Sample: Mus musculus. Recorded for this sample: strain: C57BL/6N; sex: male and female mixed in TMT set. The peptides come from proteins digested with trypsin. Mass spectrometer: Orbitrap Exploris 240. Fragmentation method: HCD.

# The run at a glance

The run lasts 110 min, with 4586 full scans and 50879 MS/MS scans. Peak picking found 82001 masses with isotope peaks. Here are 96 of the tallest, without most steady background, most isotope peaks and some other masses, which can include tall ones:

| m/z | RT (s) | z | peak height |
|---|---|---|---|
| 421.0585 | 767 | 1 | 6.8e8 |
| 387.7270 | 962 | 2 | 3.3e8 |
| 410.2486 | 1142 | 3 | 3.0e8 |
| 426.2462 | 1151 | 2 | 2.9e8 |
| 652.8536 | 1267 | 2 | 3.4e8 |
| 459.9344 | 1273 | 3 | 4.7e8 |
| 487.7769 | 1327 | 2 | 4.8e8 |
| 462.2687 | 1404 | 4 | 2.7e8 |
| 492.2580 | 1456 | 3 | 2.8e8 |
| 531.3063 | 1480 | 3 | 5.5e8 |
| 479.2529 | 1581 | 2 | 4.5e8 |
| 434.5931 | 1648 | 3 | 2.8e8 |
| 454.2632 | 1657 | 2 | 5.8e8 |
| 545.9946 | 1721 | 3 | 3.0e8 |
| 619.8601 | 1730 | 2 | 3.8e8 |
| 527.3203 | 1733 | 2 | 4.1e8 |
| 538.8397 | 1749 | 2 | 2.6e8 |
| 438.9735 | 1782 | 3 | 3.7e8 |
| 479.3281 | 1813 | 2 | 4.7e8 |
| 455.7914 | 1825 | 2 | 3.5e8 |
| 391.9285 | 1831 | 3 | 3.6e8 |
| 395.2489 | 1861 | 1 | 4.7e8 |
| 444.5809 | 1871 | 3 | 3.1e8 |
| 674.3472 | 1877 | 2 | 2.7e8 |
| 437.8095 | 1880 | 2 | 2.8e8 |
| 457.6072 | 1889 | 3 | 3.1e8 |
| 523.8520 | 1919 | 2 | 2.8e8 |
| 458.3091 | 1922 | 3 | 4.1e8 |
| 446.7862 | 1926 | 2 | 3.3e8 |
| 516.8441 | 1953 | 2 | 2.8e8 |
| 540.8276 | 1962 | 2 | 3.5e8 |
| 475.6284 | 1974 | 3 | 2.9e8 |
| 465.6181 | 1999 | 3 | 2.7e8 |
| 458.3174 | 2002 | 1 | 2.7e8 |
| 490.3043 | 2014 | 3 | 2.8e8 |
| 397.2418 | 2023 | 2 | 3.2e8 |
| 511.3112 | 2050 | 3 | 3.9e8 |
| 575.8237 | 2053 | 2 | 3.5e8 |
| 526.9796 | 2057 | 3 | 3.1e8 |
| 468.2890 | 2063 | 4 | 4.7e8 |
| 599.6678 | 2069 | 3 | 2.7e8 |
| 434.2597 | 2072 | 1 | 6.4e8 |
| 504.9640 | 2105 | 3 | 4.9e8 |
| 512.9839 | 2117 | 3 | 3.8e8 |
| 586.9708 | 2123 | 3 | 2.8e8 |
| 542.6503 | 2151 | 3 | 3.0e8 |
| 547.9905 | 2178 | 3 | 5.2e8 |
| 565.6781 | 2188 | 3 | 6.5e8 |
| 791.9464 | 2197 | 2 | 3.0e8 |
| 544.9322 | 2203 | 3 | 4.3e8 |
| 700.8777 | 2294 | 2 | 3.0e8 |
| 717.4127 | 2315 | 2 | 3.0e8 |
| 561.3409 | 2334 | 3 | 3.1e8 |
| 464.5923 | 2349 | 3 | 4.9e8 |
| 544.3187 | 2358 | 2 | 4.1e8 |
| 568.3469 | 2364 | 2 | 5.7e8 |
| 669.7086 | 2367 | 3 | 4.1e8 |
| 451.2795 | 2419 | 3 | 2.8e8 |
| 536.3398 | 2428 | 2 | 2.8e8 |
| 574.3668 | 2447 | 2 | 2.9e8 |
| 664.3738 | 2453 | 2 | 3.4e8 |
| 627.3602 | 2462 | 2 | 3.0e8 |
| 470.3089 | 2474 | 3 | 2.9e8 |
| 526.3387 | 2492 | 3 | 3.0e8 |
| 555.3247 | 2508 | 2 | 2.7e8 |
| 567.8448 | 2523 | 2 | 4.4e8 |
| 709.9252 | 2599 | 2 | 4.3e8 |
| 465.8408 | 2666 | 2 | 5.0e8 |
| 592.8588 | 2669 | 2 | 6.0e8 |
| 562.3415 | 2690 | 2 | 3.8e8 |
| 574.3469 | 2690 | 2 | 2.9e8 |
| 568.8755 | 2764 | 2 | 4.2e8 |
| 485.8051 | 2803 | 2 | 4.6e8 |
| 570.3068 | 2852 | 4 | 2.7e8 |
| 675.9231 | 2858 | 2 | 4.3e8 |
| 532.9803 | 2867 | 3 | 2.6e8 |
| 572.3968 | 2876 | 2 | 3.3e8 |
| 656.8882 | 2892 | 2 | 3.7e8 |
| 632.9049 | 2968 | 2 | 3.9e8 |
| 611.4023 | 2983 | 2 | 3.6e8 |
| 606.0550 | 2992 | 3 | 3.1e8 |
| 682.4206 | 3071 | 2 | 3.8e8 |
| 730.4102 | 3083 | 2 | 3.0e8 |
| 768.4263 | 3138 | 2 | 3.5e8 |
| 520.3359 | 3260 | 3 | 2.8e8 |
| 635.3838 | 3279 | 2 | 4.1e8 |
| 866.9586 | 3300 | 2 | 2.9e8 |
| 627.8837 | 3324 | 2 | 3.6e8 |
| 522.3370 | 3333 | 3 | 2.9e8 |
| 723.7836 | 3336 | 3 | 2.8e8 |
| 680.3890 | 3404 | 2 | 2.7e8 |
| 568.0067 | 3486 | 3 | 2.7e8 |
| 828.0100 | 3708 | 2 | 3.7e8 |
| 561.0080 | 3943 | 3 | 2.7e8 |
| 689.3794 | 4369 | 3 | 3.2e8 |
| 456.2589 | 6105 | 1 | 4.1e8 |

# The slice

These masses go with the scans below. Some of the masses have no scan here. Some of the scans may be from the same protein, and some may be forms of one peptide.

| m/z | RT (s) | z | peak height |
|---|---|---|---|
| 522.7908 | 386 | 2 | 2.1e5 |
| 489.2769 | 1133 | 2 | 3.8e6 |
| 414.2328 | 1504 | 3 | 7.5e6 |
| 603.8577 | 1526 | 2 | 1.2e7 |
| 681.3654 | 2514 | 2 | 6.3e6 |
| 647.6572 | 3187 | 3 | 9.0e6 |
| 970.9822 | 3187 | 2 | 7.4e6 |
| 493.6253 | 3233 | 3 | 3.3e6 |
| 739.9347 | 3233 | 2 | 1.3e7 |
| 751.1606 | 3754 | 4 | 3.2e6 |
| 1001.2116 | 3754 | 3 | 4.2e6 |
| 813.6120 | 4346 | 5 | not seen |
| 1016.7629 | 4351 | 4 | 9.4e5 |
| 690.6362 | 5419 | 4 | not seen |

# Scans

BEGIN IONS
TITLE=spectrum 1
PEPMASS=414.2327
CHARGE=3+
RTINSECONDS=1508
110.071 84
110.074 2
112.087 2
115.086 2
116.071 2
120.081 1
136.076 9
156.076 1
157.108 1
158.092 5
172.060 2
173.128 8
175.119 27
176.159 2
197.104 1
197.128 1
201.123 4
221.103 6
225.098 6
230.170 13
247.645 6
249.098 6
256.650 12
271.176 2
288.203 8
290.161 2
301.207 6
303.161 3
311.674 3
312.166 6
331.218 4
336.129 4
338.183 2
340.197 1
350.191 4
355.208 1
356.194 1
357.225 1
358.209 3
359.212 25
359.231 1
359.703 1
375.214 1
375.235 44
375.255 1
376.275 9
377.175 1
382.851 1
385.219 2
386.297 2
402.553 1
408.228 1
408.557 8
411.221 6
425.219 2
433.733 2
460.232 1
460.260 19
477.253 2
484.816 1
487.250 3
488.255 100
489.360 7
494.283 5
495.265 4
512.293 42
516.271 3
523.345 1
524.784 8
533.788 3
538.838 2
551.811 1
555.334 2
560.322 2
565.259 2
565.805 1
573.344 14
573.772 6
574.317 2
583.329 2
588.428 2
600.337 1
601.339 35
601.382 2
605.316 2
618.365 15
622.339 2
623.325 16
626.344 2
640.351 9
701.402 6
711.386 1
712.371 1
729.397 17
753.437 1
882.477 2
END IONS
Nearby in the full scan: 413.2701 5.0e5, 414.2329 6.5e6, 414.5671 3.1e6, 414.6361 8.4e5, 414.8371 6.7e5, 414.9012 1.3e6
Likeliest peptide: [TMT6plex]-EELQHSLR
Reliability: confident
Identified fragments:
y(1): 175.119
y(2): 288.203
y(3): 375.235
y(4): 512.293
y(4)++: 256.650
y(5): 640.351
y(6): 753.437
y(7): 882.477
b(1): 359.212
b(2): 488.255
b(3): 601.339
b(4): 729.397
b(5)++: 433.733
b(7)++: 533.788
y(1)-H2O: 157.108
y(1)-NH3: 158.092
y(2)-NH3: 271.176
y(3)-H2O: 357.225
y(3)-NH3: 358.209
y(4)-H2O: 494.283
y(4)-NH3: 495.265
y(4)-H2O++: 247.645
y(5)-H2O: 622.339
y(5)-NH3: 623.325
y(5)-H2O++: 311.674
y(5)-NH3++: 312.166
b(3)-H2O: 583.329
b(4)-H2O: 711.386
b(4)-NH3: 712.371
b(5)-NH3++: 425.219
b(7)-H2O++: 524.784
a(1): 331.218
a(2): 460.260
a(3): 573.344
a(4): 701.402
precursor-H2O+++: 408.228
precursor-NH3+++: 408.557
int. SL-CO: 173.128
int. HS-CO: 197.104
int. SL: 201.123
int. HS: 225.098
int. HSL: 338.183
H immonium: 110.071
R-NH3 immonium: 112.087
whole tag: 230.170

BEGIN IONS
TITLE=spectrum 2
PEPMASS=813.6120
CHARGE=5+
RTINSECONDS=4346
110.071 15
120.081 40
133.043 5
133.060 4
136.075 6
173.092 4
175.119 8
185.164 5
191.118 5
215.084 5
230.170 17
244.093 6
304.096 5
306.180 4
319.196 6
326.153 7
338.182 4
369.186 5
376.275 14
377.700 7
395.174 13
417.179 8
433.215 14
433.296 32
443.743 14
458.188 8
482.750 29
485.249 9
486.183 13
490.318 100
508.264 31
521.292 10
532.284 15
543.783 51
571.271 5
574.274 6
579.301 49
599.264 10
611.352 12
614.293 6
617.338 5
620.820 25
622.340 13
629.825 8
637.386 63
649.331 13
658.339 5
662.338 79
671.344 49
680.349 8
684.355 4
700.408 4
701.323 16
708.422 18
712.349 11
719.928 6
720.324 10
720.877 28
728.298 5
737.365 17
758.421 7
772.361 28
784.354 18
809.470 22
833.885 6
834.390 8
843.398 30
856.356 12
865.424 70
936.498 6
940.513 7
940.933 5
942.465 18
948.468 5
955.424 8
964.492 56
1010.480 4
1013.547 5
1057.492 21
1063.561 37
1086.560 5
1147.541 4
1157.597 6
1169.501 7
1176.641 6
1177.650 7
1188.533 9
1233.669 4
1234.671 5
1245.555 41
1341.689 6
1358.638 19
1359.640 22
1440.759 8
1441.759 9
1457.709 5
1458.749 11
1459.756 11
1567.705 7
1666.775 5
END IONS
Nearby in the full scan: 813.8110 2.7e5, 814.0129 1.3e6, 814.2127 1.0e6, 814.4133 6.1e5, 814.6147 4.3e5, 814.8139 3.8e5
Likeliest peptide: [TMT6plex]-MLHFQEAATTVPPMC[Carbamidomethyl]LLPNSHYEQVMTAFGGK[TMT6plex]
Reliability: confident
Identified fragments:
y(1): 376.275
y(2): 433.296
y(3): 490.318
y(4): 637.386
y(4)++: 319.196
y(5): 708.422
y(6): 809.470
y(7): 940.513
y(11): 1459.756
b(3): 611.352
b(3)++: 306.180
b(4): 758.421
b(5)++: 443.743
b(6)++: 508.264
b(7): 1086.560
b(7)++: 543.783
b(8): 1157.597
b(8)++: 579.301
b(9)++: 629.825
b(10)++: 680.349
b(11): 1458.749
b(9)-H2O++: 620.820
b(10)-H2O: 1341.689
b(10)-H2O++: 671.344
b(11)-H2O: 1440.759
b(11)-H2O++: 720.877
int. AT: 173.092
int. PPM: 326.153
int. PPMC[Carbamidomethyl]: 486.183
int. PPMC[Carbamidomethyl]L: 599.264
int. PPMC[Carbamidomethyl]LL: 712.349
int. PNSHYE: 728.298
H immonium: 110.071
F immonium: 120.081
C(cam) immonium: 133.043
Y immonium: 136.075
whole tag: 230.170
b(11)-H2O 13C: 1441.759

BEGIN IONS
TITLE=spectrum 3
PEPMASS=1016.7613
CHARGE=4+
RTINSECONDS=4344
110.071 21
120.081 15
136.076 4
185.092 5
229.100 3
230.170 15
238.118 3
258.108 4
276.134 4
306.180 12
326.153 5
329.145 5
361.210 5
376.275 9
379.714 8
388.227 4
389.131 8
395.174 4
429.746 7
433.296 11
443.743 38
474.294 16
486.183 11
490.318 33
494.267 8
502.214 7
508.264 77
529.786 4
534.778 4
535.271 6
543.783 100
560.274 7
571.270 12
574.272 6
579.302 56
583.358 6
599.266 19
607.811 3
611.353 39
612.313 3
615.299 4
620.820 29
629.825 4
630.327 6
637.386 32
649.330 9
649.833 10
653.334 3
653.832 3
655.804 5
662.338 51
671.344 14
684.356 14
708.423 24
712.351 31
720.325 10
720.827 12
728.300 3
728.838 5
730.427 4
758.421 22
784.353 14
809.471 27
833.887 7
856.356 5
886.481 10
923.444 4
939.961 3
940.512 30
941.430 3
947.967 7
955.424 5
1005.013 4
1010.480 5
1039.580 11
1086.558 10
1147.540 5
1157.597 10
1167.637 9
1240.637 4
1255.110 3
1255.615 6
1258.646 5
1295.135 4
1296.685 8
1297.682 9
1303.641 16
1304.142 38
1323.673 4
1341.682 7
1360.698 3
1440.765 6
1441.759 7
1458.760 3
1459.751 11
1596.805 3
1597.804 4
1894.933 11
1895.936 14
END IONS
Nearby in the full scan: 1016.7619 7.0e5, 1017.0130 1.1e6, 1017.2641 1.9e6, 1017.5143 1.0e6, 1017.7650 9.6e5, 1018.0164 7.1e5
The same neutral mass as scan 2, in a different charge state and at about the same time. Recurring here: that scan's y(1), y(2), y(3), y(4), y(5), y(6), y(7) and y(11).
Likeliest peptide: [TMT6plex]-MLHFQEAATTVPPMC[Carbamidomethyl]LLPNSHYEQVMTAFGGK[TMT6plex]
Reliability: confident
Identified fragments:
y(1): 376.275
y(2): 433.296
y(3): 490.318
y(4): 637.386
y(5): 708.423
y(6): 809.471
y(7): 940.512
y(8): 1039.580
y(9): 1167.637
y(10): 1296.685
y(11): 1459.751
y(12): 1596.805
y(15): 1894.933
y(15)++: 947.967
y(20)++: 1255.110
y(21)++: 1303.641
b(1): 361.210
b(2): 474.294
b(3): 611.353
b(3)++: 306.180
b(4): 758.421
b(4)++: 379.714
b(5): 886.481
b(5)++: 443.743
b(6)++: 508.264
b(7): 1086.558
b(7)++: 543.783
b(8): 1157.597
b(8)++: 579.302
b(9): 1258.646
b(9)++: 629.825
b(11): 1458.760
y(21)-NH3++: 1295.135
b(7)-H2O++: 534.778
b(7)-NH3++: 535.271
b(9)-H2O: 1240.637
b(9)-H2O++: 620.820
b(10)-H2O: 1341.682
b(10)-H2O++: 671.344
a(3): 583.358
a(4): 730.427
int. PM: 229.100
int. QE: 258.108
int. FQ: 276.134
int. PPM: 326.153
int. QEA: 329.145
int. PMC[Carbamidomethyl]: 389.131
int. PPMC[Carbamidomethyl]: 486.183
int. PMC[Carbamidomethyl]L: 502.214
int. PPMC[Carbamidomethyl]L: 599.266
int. PMC[Carbamidomethyl]LL: 615.299
int. PPMC[Carbamidomethyl]LL: 712.351
int. PNSHYE: 728.300
H immonium: 110.071
F immonium: 120.081
Y immonium: 136.076
whole tag: 230.170
b(9)++ 13C: 630.327
y(20)++ 13C: 1255.615
y(10) 13C: 1297.682
y(21)++ 13C: 1304.142
y(12) 13C: 1597.804
y(15) 13C: 1895.936

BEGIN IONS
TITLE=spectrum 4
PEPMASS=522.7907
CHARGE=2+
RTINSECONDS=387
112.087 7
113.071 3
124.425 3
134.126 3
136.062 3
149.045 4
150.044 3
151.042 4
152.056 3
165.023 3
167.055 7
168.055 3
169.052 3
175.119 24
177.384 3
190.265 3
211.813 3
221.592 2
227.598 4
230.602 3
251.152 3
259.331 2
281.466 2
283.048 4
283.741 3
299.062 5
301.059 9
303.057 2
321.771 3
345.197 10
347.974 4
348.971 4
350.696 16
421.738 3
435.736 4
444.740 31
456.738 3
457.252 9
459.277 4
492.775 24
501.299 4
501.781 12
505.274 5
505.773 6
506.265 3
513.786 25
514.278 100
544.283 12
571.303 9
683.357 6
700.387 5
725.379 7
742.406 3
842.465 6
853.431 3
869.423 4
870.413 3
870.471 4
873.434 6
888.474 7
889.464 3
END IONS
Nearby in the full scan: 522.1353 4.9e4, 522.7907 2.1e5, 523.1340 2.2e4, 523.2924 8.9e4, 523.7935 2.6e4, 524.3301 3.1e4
Likeliest peptide: [TMT6plex]-DRSPGQR
Reliability: fairly confident
Identified fragments:
y(1): 175.119
y(4): 457.252
y(5): 544.283
y(6): 700.387
y(6)++: 350.696
b(1): 345.197
b(2): 501.299
b(5): 742.406
b(6): 870.471
b(6)++: 435.736
y(6)-NH3: 683.357
b(3)-NH3: 571.303
b(5)-NH3: 725.379
b(6)-NH3: 853.431
a(6): 842.465
precursor-H2O++: 513.786
precursor-NH3++: 514.278
R-NH3 immonium: 112.087

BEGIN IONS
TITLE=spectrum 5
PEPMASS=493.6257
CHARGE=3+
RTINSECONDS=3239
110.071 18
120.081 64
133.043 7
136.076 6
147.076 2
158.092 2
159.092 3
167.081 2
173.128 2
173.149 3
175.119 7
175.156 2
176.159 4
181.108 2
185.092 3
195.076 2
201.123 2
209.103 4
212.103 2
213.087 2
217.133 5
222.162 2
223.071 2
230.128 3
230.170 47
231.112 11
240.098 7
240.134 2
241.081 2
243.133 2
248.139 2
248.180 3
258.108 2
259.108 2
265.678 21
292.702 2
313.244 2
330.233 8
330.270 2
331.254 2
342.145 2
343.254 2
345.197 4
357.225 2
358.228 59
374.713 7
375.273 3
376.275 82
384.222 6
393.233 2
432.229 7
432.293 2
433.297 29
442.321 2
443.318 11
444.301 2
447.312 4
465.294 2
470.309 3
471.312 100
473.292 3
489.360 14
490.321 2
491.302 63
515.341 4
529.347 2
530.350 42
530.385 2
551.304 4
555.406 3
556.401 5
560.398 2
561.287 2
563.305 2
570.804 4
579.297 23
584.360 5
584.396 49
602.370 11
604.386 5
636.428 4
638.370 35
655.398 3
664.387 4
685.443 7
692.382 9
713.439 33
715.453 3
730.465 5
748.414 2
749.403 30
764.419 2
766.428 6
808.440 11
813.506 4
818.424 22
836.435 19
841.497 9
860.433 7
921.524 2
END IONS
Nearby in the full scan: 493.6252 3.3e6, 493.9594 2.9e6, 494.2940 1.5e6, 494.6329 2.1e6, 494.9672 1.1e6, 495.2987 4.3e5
Likeliest peptide: [TMT6plex]-QLLEQFDK[TMT6plex]
Reliability: confident
Identified fragments:
y(1): 376.275
y(2): 491.302
y(3): 638.370
y(4): 766.428
b(1): 358.228
b(2): 471.312
b(3): 584.396
b(4): 713.439
b(5): 841.497
y(2)-H2O: 473.292
y(4)-H2O: 748.414
y(4)-NH3: 749.403
y(4)-H2O++: 374.713
a(1): 330.233
a(2): 443.318
a(3): 556.401
a(4): 685.443
a(5): 813.506
int. EQ-H2O: 240.098
int. LE: 243.133
int. EQ: 258.108
F immonium: 120.081
whole tag: 230.170

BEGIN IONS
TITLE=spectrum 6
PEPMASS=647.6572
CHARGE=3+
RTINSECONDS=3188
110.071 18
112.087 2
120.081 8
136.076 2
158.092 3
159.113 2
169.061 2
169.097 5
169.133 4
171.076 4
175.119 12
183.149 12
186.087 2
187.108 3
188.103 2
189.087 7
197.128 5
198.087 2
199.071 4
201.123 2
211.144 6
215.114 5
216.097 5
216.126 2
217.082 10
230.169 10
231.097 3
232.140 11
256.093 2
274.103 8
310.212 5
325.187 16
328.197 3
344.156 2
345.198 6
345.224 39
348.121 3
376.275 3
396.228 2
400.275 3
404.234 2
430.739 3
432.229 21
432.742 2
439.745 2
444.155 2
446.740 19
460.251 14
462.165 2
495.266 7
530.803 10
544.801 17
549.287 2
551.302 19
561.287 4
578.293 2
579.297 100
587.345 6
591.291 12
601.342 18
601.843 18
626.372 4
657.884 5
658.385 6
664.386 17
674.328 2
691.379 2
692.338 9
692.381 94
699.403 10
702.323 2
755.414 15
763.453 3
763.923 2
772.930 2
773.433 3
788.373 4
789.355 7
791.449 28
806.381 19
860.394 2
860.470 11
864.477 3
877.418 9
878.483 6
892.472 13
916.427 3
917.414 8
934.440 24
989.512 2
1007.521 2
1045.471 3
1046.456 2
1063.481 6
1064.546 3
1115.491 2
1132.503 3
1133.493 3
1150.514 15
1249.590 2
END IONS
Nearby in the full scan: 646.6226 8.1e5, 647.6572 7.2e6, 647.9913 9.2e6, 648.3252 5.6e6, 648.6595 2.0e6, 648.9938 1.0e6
Likeliest peptide: [TMT6plex]-DSFIVSEGANTMDIGR
Reliability: confident
Identified fragments:
y(1): 175.119
y(2): 232.140
y(3): 345.224
y(4): 460.251
y(5): 591.291
y(6): 692.338
y(7): 806.381
y(8): 877.418
y(9): 934.440
y(10): 1063.481
y(11): 1150.514
y(12): 1249.590
b(1): 345.198
b(2): 432.229
b(3): 579.297
b(4): 692.381
b(5): 791.449
b(6): 878.483
b(7): 1007.521
b(8): 1064.546
y(1)-NH3: 158.092
y(2)-NH3: 215.114
y(3)-NH3: 328.197
y(6)-H2O: 674.328
y(7)-H2O: 788.373
y(7)-NH3: 789.355
y(8)-NH3: 860.394
y(9)-H2O: 916.427
y(9)-NH3: 917.414
y(10)-H2O: 1045.471
y(10)-NH3: 1046.456
y(11)-H2O: 1132.503
y(11)-NH3: 1133.493
b(3)-H2O: 561.287
b(5)-H2O: 773.433
b(6)-H2O: 860.470
b(7)-H2O: 989.512
a(2): 404.234
a(3): 551.302
a(4): 664.386
a(5): 763.453
int. VS-CO: 159.113
int. VS-H2O: 169.097
int. AN: 186.087
int. VS: 187.108
int. NT-CO: 188.103
int. SE-CO: 189.087
int. NT-H2O: 198.087
int. SE-H2O: 199.071
int. NT: 216.097
int. SE: 217.082
int. SEG-H2O: 256.093
int. SEG: 274.103
int. GANT: 344.156
int. TMD: 348.121
int. NTMD: 462.165
R-NH3 immonium: 112.087
F immonium: 120.081
whole tag: 230.169

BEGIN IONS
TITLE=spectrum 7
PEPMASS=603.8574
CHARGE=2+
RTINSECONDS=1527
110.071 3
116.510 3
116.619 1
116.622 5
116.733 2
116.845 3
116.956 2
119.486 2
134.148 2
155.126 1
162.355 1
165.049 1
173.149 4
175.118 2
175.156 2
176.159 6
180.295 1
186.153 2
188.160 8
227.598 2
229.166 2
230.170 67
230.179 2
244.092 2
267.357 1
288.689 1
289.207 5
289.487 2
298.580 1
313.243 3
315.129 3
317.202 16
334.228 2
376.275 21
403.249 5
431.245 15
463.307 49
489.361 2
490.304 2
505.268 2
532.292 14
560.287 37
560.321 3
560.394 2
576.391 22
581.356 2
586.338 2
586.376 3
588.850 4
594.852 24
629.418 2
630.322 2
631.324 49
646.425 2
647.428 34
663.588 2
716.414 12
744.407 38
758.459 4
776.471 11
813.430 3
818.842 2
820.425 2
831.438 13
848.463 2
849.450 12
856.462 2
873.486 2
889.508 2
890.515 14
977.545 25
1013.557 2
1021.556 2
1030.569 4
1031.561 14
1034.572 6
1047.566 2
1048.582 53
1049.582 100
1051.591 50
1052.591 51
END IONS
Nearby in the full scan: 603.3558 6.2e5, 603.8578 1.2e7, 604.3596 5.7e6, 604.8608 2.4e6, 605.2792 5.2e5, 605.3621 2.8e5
Likeliest peptide: [TMT6plex]-SNEAISK[TMT6plex]
Reliability: confident
Identified fragments:
y(1): 376.275
y(2): 463.307
y(3): 576.391
y(4): 647.428
y(5): 776.471
y(6): 890.515
b(1): 317.202
b(2): 431.245
b(3): 560.287
b(4): 631.324
b(5): 744.407
b(6): 831.438
y(4)-H2O: 629.418
y(5)-H2O: 758.459
y(6)-NH3: 873.486
b(6)-H2O: 813.430
a(1): 289.207
a(2): 403.249
a(3): 532.292
a(5): 716.414
precursor-H2O++: 594.852
int. NE: 244.092
int. NEA: 315.129
whole tag: 230.170

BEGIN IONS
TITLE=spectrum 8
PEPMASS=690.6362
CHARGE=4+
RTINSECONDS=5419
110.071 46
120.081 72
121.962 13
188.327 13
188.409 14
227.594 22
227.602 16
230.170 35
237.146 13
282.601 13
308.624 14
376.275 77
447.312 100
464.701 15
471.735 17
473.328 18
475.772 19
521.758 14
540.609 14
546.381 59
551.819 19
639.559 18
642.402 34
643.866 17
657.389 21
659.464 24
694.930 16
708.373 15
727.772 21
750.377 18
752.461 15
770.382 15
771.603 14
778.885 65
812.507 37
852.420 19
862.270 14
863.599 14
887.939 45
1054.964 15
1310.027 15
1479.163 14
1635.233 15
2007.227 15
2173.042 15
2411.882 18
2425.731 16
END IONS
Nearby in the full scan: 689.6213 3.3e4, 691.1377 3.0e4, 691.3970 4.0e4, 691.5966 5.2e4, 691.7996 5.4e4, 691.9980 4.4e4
Likeliest peptide: HRLDAGSFGTMGVGLGFAIAAALVAK[TMT6plex]
Reliability: fairly confident
Identified fragments:
y(1): 376.275
y(2): 447.312
y(3): 546.381
y(4): 659.464
b(10)++: 521.758
b(15)++: 750.377
b(16)++: 778.885
b(17)++: 852.420
b(18)++: 887.939
H immonium: 110.071
F immonium: 120.081
whole tag: 230.170

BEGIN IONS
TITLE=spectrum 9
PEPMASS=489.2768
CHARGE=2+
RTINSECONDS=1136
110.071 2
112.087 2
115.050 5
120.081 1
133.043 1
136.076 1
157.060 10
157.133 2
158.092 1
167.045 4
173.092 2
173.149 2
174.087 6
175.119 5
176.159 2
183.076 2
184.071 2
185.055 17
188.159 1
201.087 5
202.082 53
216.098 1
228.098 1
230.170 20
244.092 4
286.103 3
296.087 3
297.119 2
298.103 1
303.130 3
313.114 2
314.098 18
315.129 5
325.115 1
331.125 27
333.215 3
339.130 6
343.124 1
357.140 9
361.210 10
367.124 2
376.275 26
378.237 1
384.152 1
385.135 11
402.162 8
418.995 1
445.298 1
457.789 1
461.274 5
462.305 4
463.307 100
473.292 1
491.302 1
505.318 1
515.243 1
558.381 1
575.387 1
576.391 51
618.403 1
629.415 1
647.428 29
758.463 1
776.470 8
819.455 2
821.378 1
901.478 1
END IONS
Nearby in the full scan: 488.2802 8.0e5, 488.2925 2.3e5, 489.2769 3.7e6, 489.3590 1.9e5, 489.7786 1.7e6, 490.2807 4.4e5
Compared with scan 7, the neutral mass is about 229.16 Da lighter. Shared peaks include that scan's y(1), y(2), y(3), y(4) and y(5). Shifted by that mass: scan 7's b(2) to 202.082, b(3) to 331.125, b(4) to 402.162, b(5) to 515.243.
Likeliest peptide: SNEAISK[TMT6plex]
Reliability: confident
Identified fragments:
y(1): 376.275
y(2): 463.307
y(3): 576.391
y(4): 647.428
y(5): 776.470
b(2): 202.082
b(3): 331.125
b(4): 402.162
b(5): 515.243
y(2)-H2O: 445.298
y(3)-H2O: 558.381
y(4)-H2O: 629.415
y(5)-H2O: 758.463
b(2)-H2O: 184.071
b(2)-NH3: 185.055
b(3)-H2O: 313.114
b(3)-NH3: 314.098
b(4)-H2O: 384.152
b(4)-NH3: 385.135
a(2): 174.087
a(3): 303.130
int. EA-CO: 173.092
int. EA-H2O: 183.076
int. EA: 201.087
int. NE-CO: 216.098
int. NE: 244.092
int. NEA-H2O: 297.119
int. NEA: 315.129
whole tag: 230.170

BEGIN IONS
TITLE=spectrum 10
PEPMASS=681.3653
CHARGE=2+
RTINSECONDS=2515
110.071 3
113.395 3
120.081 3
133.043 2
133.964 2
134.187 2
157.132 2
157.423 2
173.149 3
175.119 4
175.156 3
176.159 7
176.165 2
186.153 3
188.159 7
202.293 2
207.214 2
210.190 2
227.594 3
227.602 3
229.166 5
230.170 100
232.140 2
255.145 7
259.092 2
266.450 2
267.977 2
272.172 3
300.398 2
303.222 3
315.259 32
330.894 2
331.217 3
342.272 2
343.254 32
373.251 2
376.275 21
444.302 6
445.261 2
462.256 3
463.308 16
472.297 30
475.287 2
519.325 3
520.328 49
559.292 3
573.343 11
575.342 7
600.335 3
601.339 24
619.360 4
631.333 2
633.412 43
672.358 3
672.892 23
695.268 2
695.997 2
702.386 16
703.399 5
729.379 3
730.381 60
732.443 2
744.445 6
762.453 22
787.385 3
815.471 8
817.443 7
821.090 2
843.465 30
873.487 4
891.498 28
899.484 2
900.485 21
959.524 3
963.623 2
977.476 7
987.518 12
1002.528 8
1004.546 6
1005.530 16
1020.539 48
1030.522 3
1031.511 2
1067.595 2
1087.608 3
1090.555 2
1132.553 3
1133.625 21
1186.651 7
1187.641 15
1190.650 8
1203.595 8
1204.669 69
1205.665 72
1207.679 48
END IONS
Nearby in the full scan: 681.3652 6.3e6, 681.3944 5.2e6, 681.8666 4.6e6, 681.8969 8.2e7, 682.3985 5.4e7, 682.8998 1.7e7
Likeliest peptide: [TMT6plex]-TMLQNC[Carbamidomethyl]LPR
Reliability: fairly confident
Identified fragments:
y(1): 175.119
y(2): 272.172
y(6): 787.385
y(8): 1031.511
b(1): 331.217
b(2): 462.256
b(3): 575.342
b(4): 703.399
b(5): 817.443
b(6): 977.476
b(7): 1090.555
y(2)-NH3: 255.145
a(1): 303.222
precursor-H2O++: 672.358
C(cam) immonium: 133.043
whole tag: 230.170

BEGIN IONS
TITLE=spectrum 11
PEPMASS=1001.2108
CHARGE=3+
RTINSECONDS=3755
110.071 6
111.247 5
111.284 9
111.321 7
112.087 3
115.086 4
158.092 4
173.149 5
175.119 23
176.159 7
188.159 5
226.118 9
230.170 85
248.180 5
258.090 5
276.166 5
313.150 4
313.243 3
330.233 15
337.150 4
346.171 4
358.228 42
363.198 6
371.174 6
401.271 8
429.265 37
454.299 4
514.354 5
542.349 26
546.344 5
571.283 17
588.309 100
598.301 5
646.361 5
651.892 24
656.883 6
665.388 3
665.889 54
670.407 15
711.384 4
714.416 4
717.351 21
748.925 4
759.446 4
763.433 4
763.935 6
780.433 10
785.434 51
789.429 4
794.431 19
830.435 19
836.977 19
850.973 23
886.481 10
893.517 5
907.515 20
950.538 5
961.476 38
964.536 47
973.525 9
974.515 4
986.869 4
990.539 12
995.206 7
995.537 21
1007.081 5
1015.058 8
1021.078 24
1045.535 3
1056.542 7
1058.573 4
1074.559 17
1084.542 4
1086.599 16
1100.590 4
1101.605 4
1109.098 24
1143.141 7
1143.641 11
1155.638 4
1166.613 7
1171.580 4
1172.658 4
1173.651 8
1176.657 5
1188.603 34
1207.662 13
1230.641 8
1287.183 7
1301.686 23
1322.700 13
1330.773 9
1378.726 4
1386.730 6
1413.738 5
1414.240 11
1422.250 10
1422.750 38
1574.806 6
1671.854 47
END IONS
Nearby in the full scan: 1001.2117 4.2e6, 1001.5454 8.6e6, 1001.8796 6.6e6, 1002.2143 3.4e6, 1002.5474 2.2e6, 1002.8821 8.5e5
Likeliest peptide: [TMT6plex]-QALQDTSK[TMT6plex]PC[Carbamidomethyl]LLNIMIEPQSTR
Reliability: confident
Identified fragments:
y(1): 175.119
y(2): 276.166
y(3): 363.198
y(5): 588.309
y(6): 717.351
y(7): 830.435
y(8): 961.476
y(9): 1074.559
y(10): 1188.603
y(11): 1301.686
y(13): 1574.806
y(14): 1671.854
y(15)++: 1015.058
y(16)++: 1058.573
y(17)++: 1109.098
y(18)++: 1166.613
y(19)++: 1230.641
y(20)++: 1287.183
y(21)++: 1322.700
b(1): 358.228
b(2): 429.265
b(3): 542.349
b(4): 670.407
b(5): 785.434
b(6): 886.481
b(8): 1330.773
b(8)++: 665.889
b(9)++: 714.416
b(10)++: 794.431
b(11)++: 850.973
b(12)++: 907.515
b(13)++: 964.536
b(14)++: 1021.078
b(15)++: 1086.599
b(16)++: 1143.141
b(17)++: 1207.662
y(1)-NH3: 158.092
y(3)-NH3: 346.171
y(5)-NH3: 571.283
y(9)-H2O: 1056.542
y(10)-NH3: 1171.580
y(17)-NH3++: 1100.590
b(8)-H2O++: 656.883
a(1): 330.233
a(2): 401.271
a(3): 514.354
precursor-H2O+++: 995.206
precursor-NH3+++: 995.537
int. PQ: 226.118
int. PC[Carbamidomethyl]: 258.090
int. PQS: 313.150
int. PC[Carbamidomethyl]L: 371.174
int. LLNI: 454.299
int. TSK[TMT6plex]: 546.344
int. PC[Carbamidomethyl]LLN: 598.301
int. PC[Carbamidomethyl]LLNI: 711.384
R-NH3 immonium: 112.087
whole tag: 230.170
b(16)++ 13C: 1143.641

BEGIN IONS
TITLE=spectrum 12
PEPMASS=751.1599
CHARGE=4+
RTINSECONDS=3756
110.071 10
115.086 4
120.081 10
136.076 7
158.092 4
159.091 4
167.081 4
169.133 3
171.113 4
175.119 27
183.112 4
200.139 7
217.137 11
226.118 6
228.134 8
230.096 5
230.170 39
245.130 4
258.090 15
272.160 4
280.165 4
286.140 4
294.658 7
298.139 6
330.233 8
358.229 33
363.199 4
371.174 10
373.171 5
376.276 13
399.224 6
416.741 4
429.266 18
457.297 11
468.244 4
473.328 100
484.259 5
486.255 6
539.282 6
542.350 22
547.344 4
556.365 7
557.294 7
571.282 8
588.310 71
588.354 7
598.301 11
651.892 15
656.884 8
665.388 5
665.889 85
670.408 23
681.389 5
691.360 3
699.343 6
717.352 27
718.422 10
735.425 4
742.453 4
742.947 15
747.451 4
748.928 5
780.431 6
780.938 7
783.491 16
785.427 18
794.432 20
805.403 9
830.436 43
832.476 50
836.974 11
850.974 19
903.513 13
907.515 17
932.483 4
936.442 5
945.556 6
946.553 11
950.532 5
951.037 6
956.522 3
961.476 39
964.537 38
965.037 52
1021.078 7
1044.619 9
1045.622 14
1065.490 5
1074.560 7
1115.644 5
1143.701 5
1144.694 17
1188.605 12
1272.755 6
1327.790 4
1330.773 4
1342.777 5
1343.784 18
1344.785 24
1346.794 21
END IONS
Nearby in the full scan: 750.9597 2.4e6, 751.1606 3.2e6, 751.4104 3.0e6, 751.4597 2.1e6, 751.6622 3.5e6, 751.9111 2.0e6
Same neutral mass as scan 11, at another charge and at about the same time. The peaks in common include that scan's y(1), y(3), y(5), y(6), y(7), y(8), y(9) and y(10).
Likeliest peptide: [TMT6plex]-QALQDTSK[TMT6plex]PC[Carbamidomethyl]LLNIMIEPQSTR
Reliability: confident
Identified fragments:
y(1): 175.119
y(3): 363.199
y(5): 588.310
y(5)++: 294.658
y(6): 717.352
y(7): 830.436
y(8): 961.476
y(9): 1074.560
y(10): 1188.605
b(1): 358.229
b(2): 429.266
b(3): 542.350
b(4): 670.408
b(8): 1330.773
b(8)++: 665.889
b(10)++: 794.432
b(11)++: 850.974
b(12)++: 907.515
b(13)++: 964.537
b(14)++: 1021.078
y(1)-NH3: 158.092
y(5)-NH3: 571.282
y(6)-H2O: 699.343
b(8)-H2O++: 656.884
a(1): 330.233
int. LN-CO: 200.139
int. IM-CO: 217.137
int. PQ: 226.118
int. LN: 228.134
int. PC[Carbamidomethyl]-CO: 230.096
int. IM: 245.130
int. PC[Carbamidomethyl]: 258.090
int. PC[Carbamidomethyl]L: 371.174
int. IEPQ: 468.244
int. PC[Carbamidomethyl]LL: 484.259
int. PC[Carbamidomethyl]LLN: 598.301
whole tag: 230.170
b(13)++ 13C: 965.037
Further peaks fit a co-eluting peptide: [TMT6plex]-QVVNIPSFIVR, 2+, precursor 750.96. Ions: b(2) 457.297, b(3) 556.365, y(6) 718.422, b(5) 783.491, y(8) 945.556, y(9) 1044.619

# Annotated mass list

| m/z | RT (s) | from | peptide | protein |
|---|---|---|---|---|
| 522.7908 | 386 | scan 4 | [TMT6plex]-DRSPGQR | Hacl1 |
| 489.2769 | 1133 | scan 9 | SNEAISK[TMT6plex] | Hacl1 |
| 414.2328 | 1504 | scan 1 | [TMT6plex]-EELQHSLR | Hacl1 |
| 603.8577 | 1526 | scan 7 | [TMT6plex]-SNEAISK[TMT6plex] | Hacl1 |
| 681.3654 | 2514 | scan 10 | [TMT6plex]-TMLQNC[Carbamidomethyl]LPR | Hacl1 |
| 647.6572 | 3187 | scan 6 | [TMT6plex]-DSFIVSEGANTMDIGR | Hacl1 |
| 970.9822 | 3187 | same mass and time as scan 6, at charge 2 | [TMT6plex]-DSFIVSEGANTMDIGR | Hacl1 |
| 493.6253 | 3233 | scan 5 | [TMT6plex]-QLLEQFDK[TMT6plex] | Hacl1 |
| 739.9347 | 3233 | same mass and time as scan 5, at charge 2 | [TMT6plex]-QLLEQFDK[TMT6plex] | Hacl1 |
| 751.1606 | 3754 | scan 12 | [TMT6plex]-QALQDTSK[TMT6plex]PC[Carbamidomethyl]LLNIMIEPQSTR | Hacl1 |
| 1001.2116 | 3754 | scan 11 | [TMT6plex]-QALQDTSK[TMT6plex]PC[Carbamidomethyl]LLNIMIEPQSTR | Hacl1 |
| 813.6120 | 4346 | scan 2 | [TMT6plex]-MLHFQEAATTVPPMC[Carbamidomethyl]LLPNSHYEQVMTAFGGK[TMT6plex] | Hacl1 |
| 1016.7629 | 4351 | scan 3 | [TMT6plex]-MLHFQEAATTVPPMC[Carbamidomethyl]LLPNSHYEQVMTAFGGK[TMT6plex] | Hacl1 |
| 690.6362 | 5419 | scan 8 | HRLDAGSFGTMGVGLGFAIAAALVAK[TMT6plex] | Hacl1 |

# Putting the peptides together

- Scans 1, 2, 3, 4, 5, 6, 7, 8, 9, 10, 11 and 12: 9 peptides of 2-hydroxyacyl-CoA lyase 1 (Hacl1, Q9QXE0). These scans cover residues 334-341, 362-368, 394-451, 500-531 and 539-568 of its 581 residues.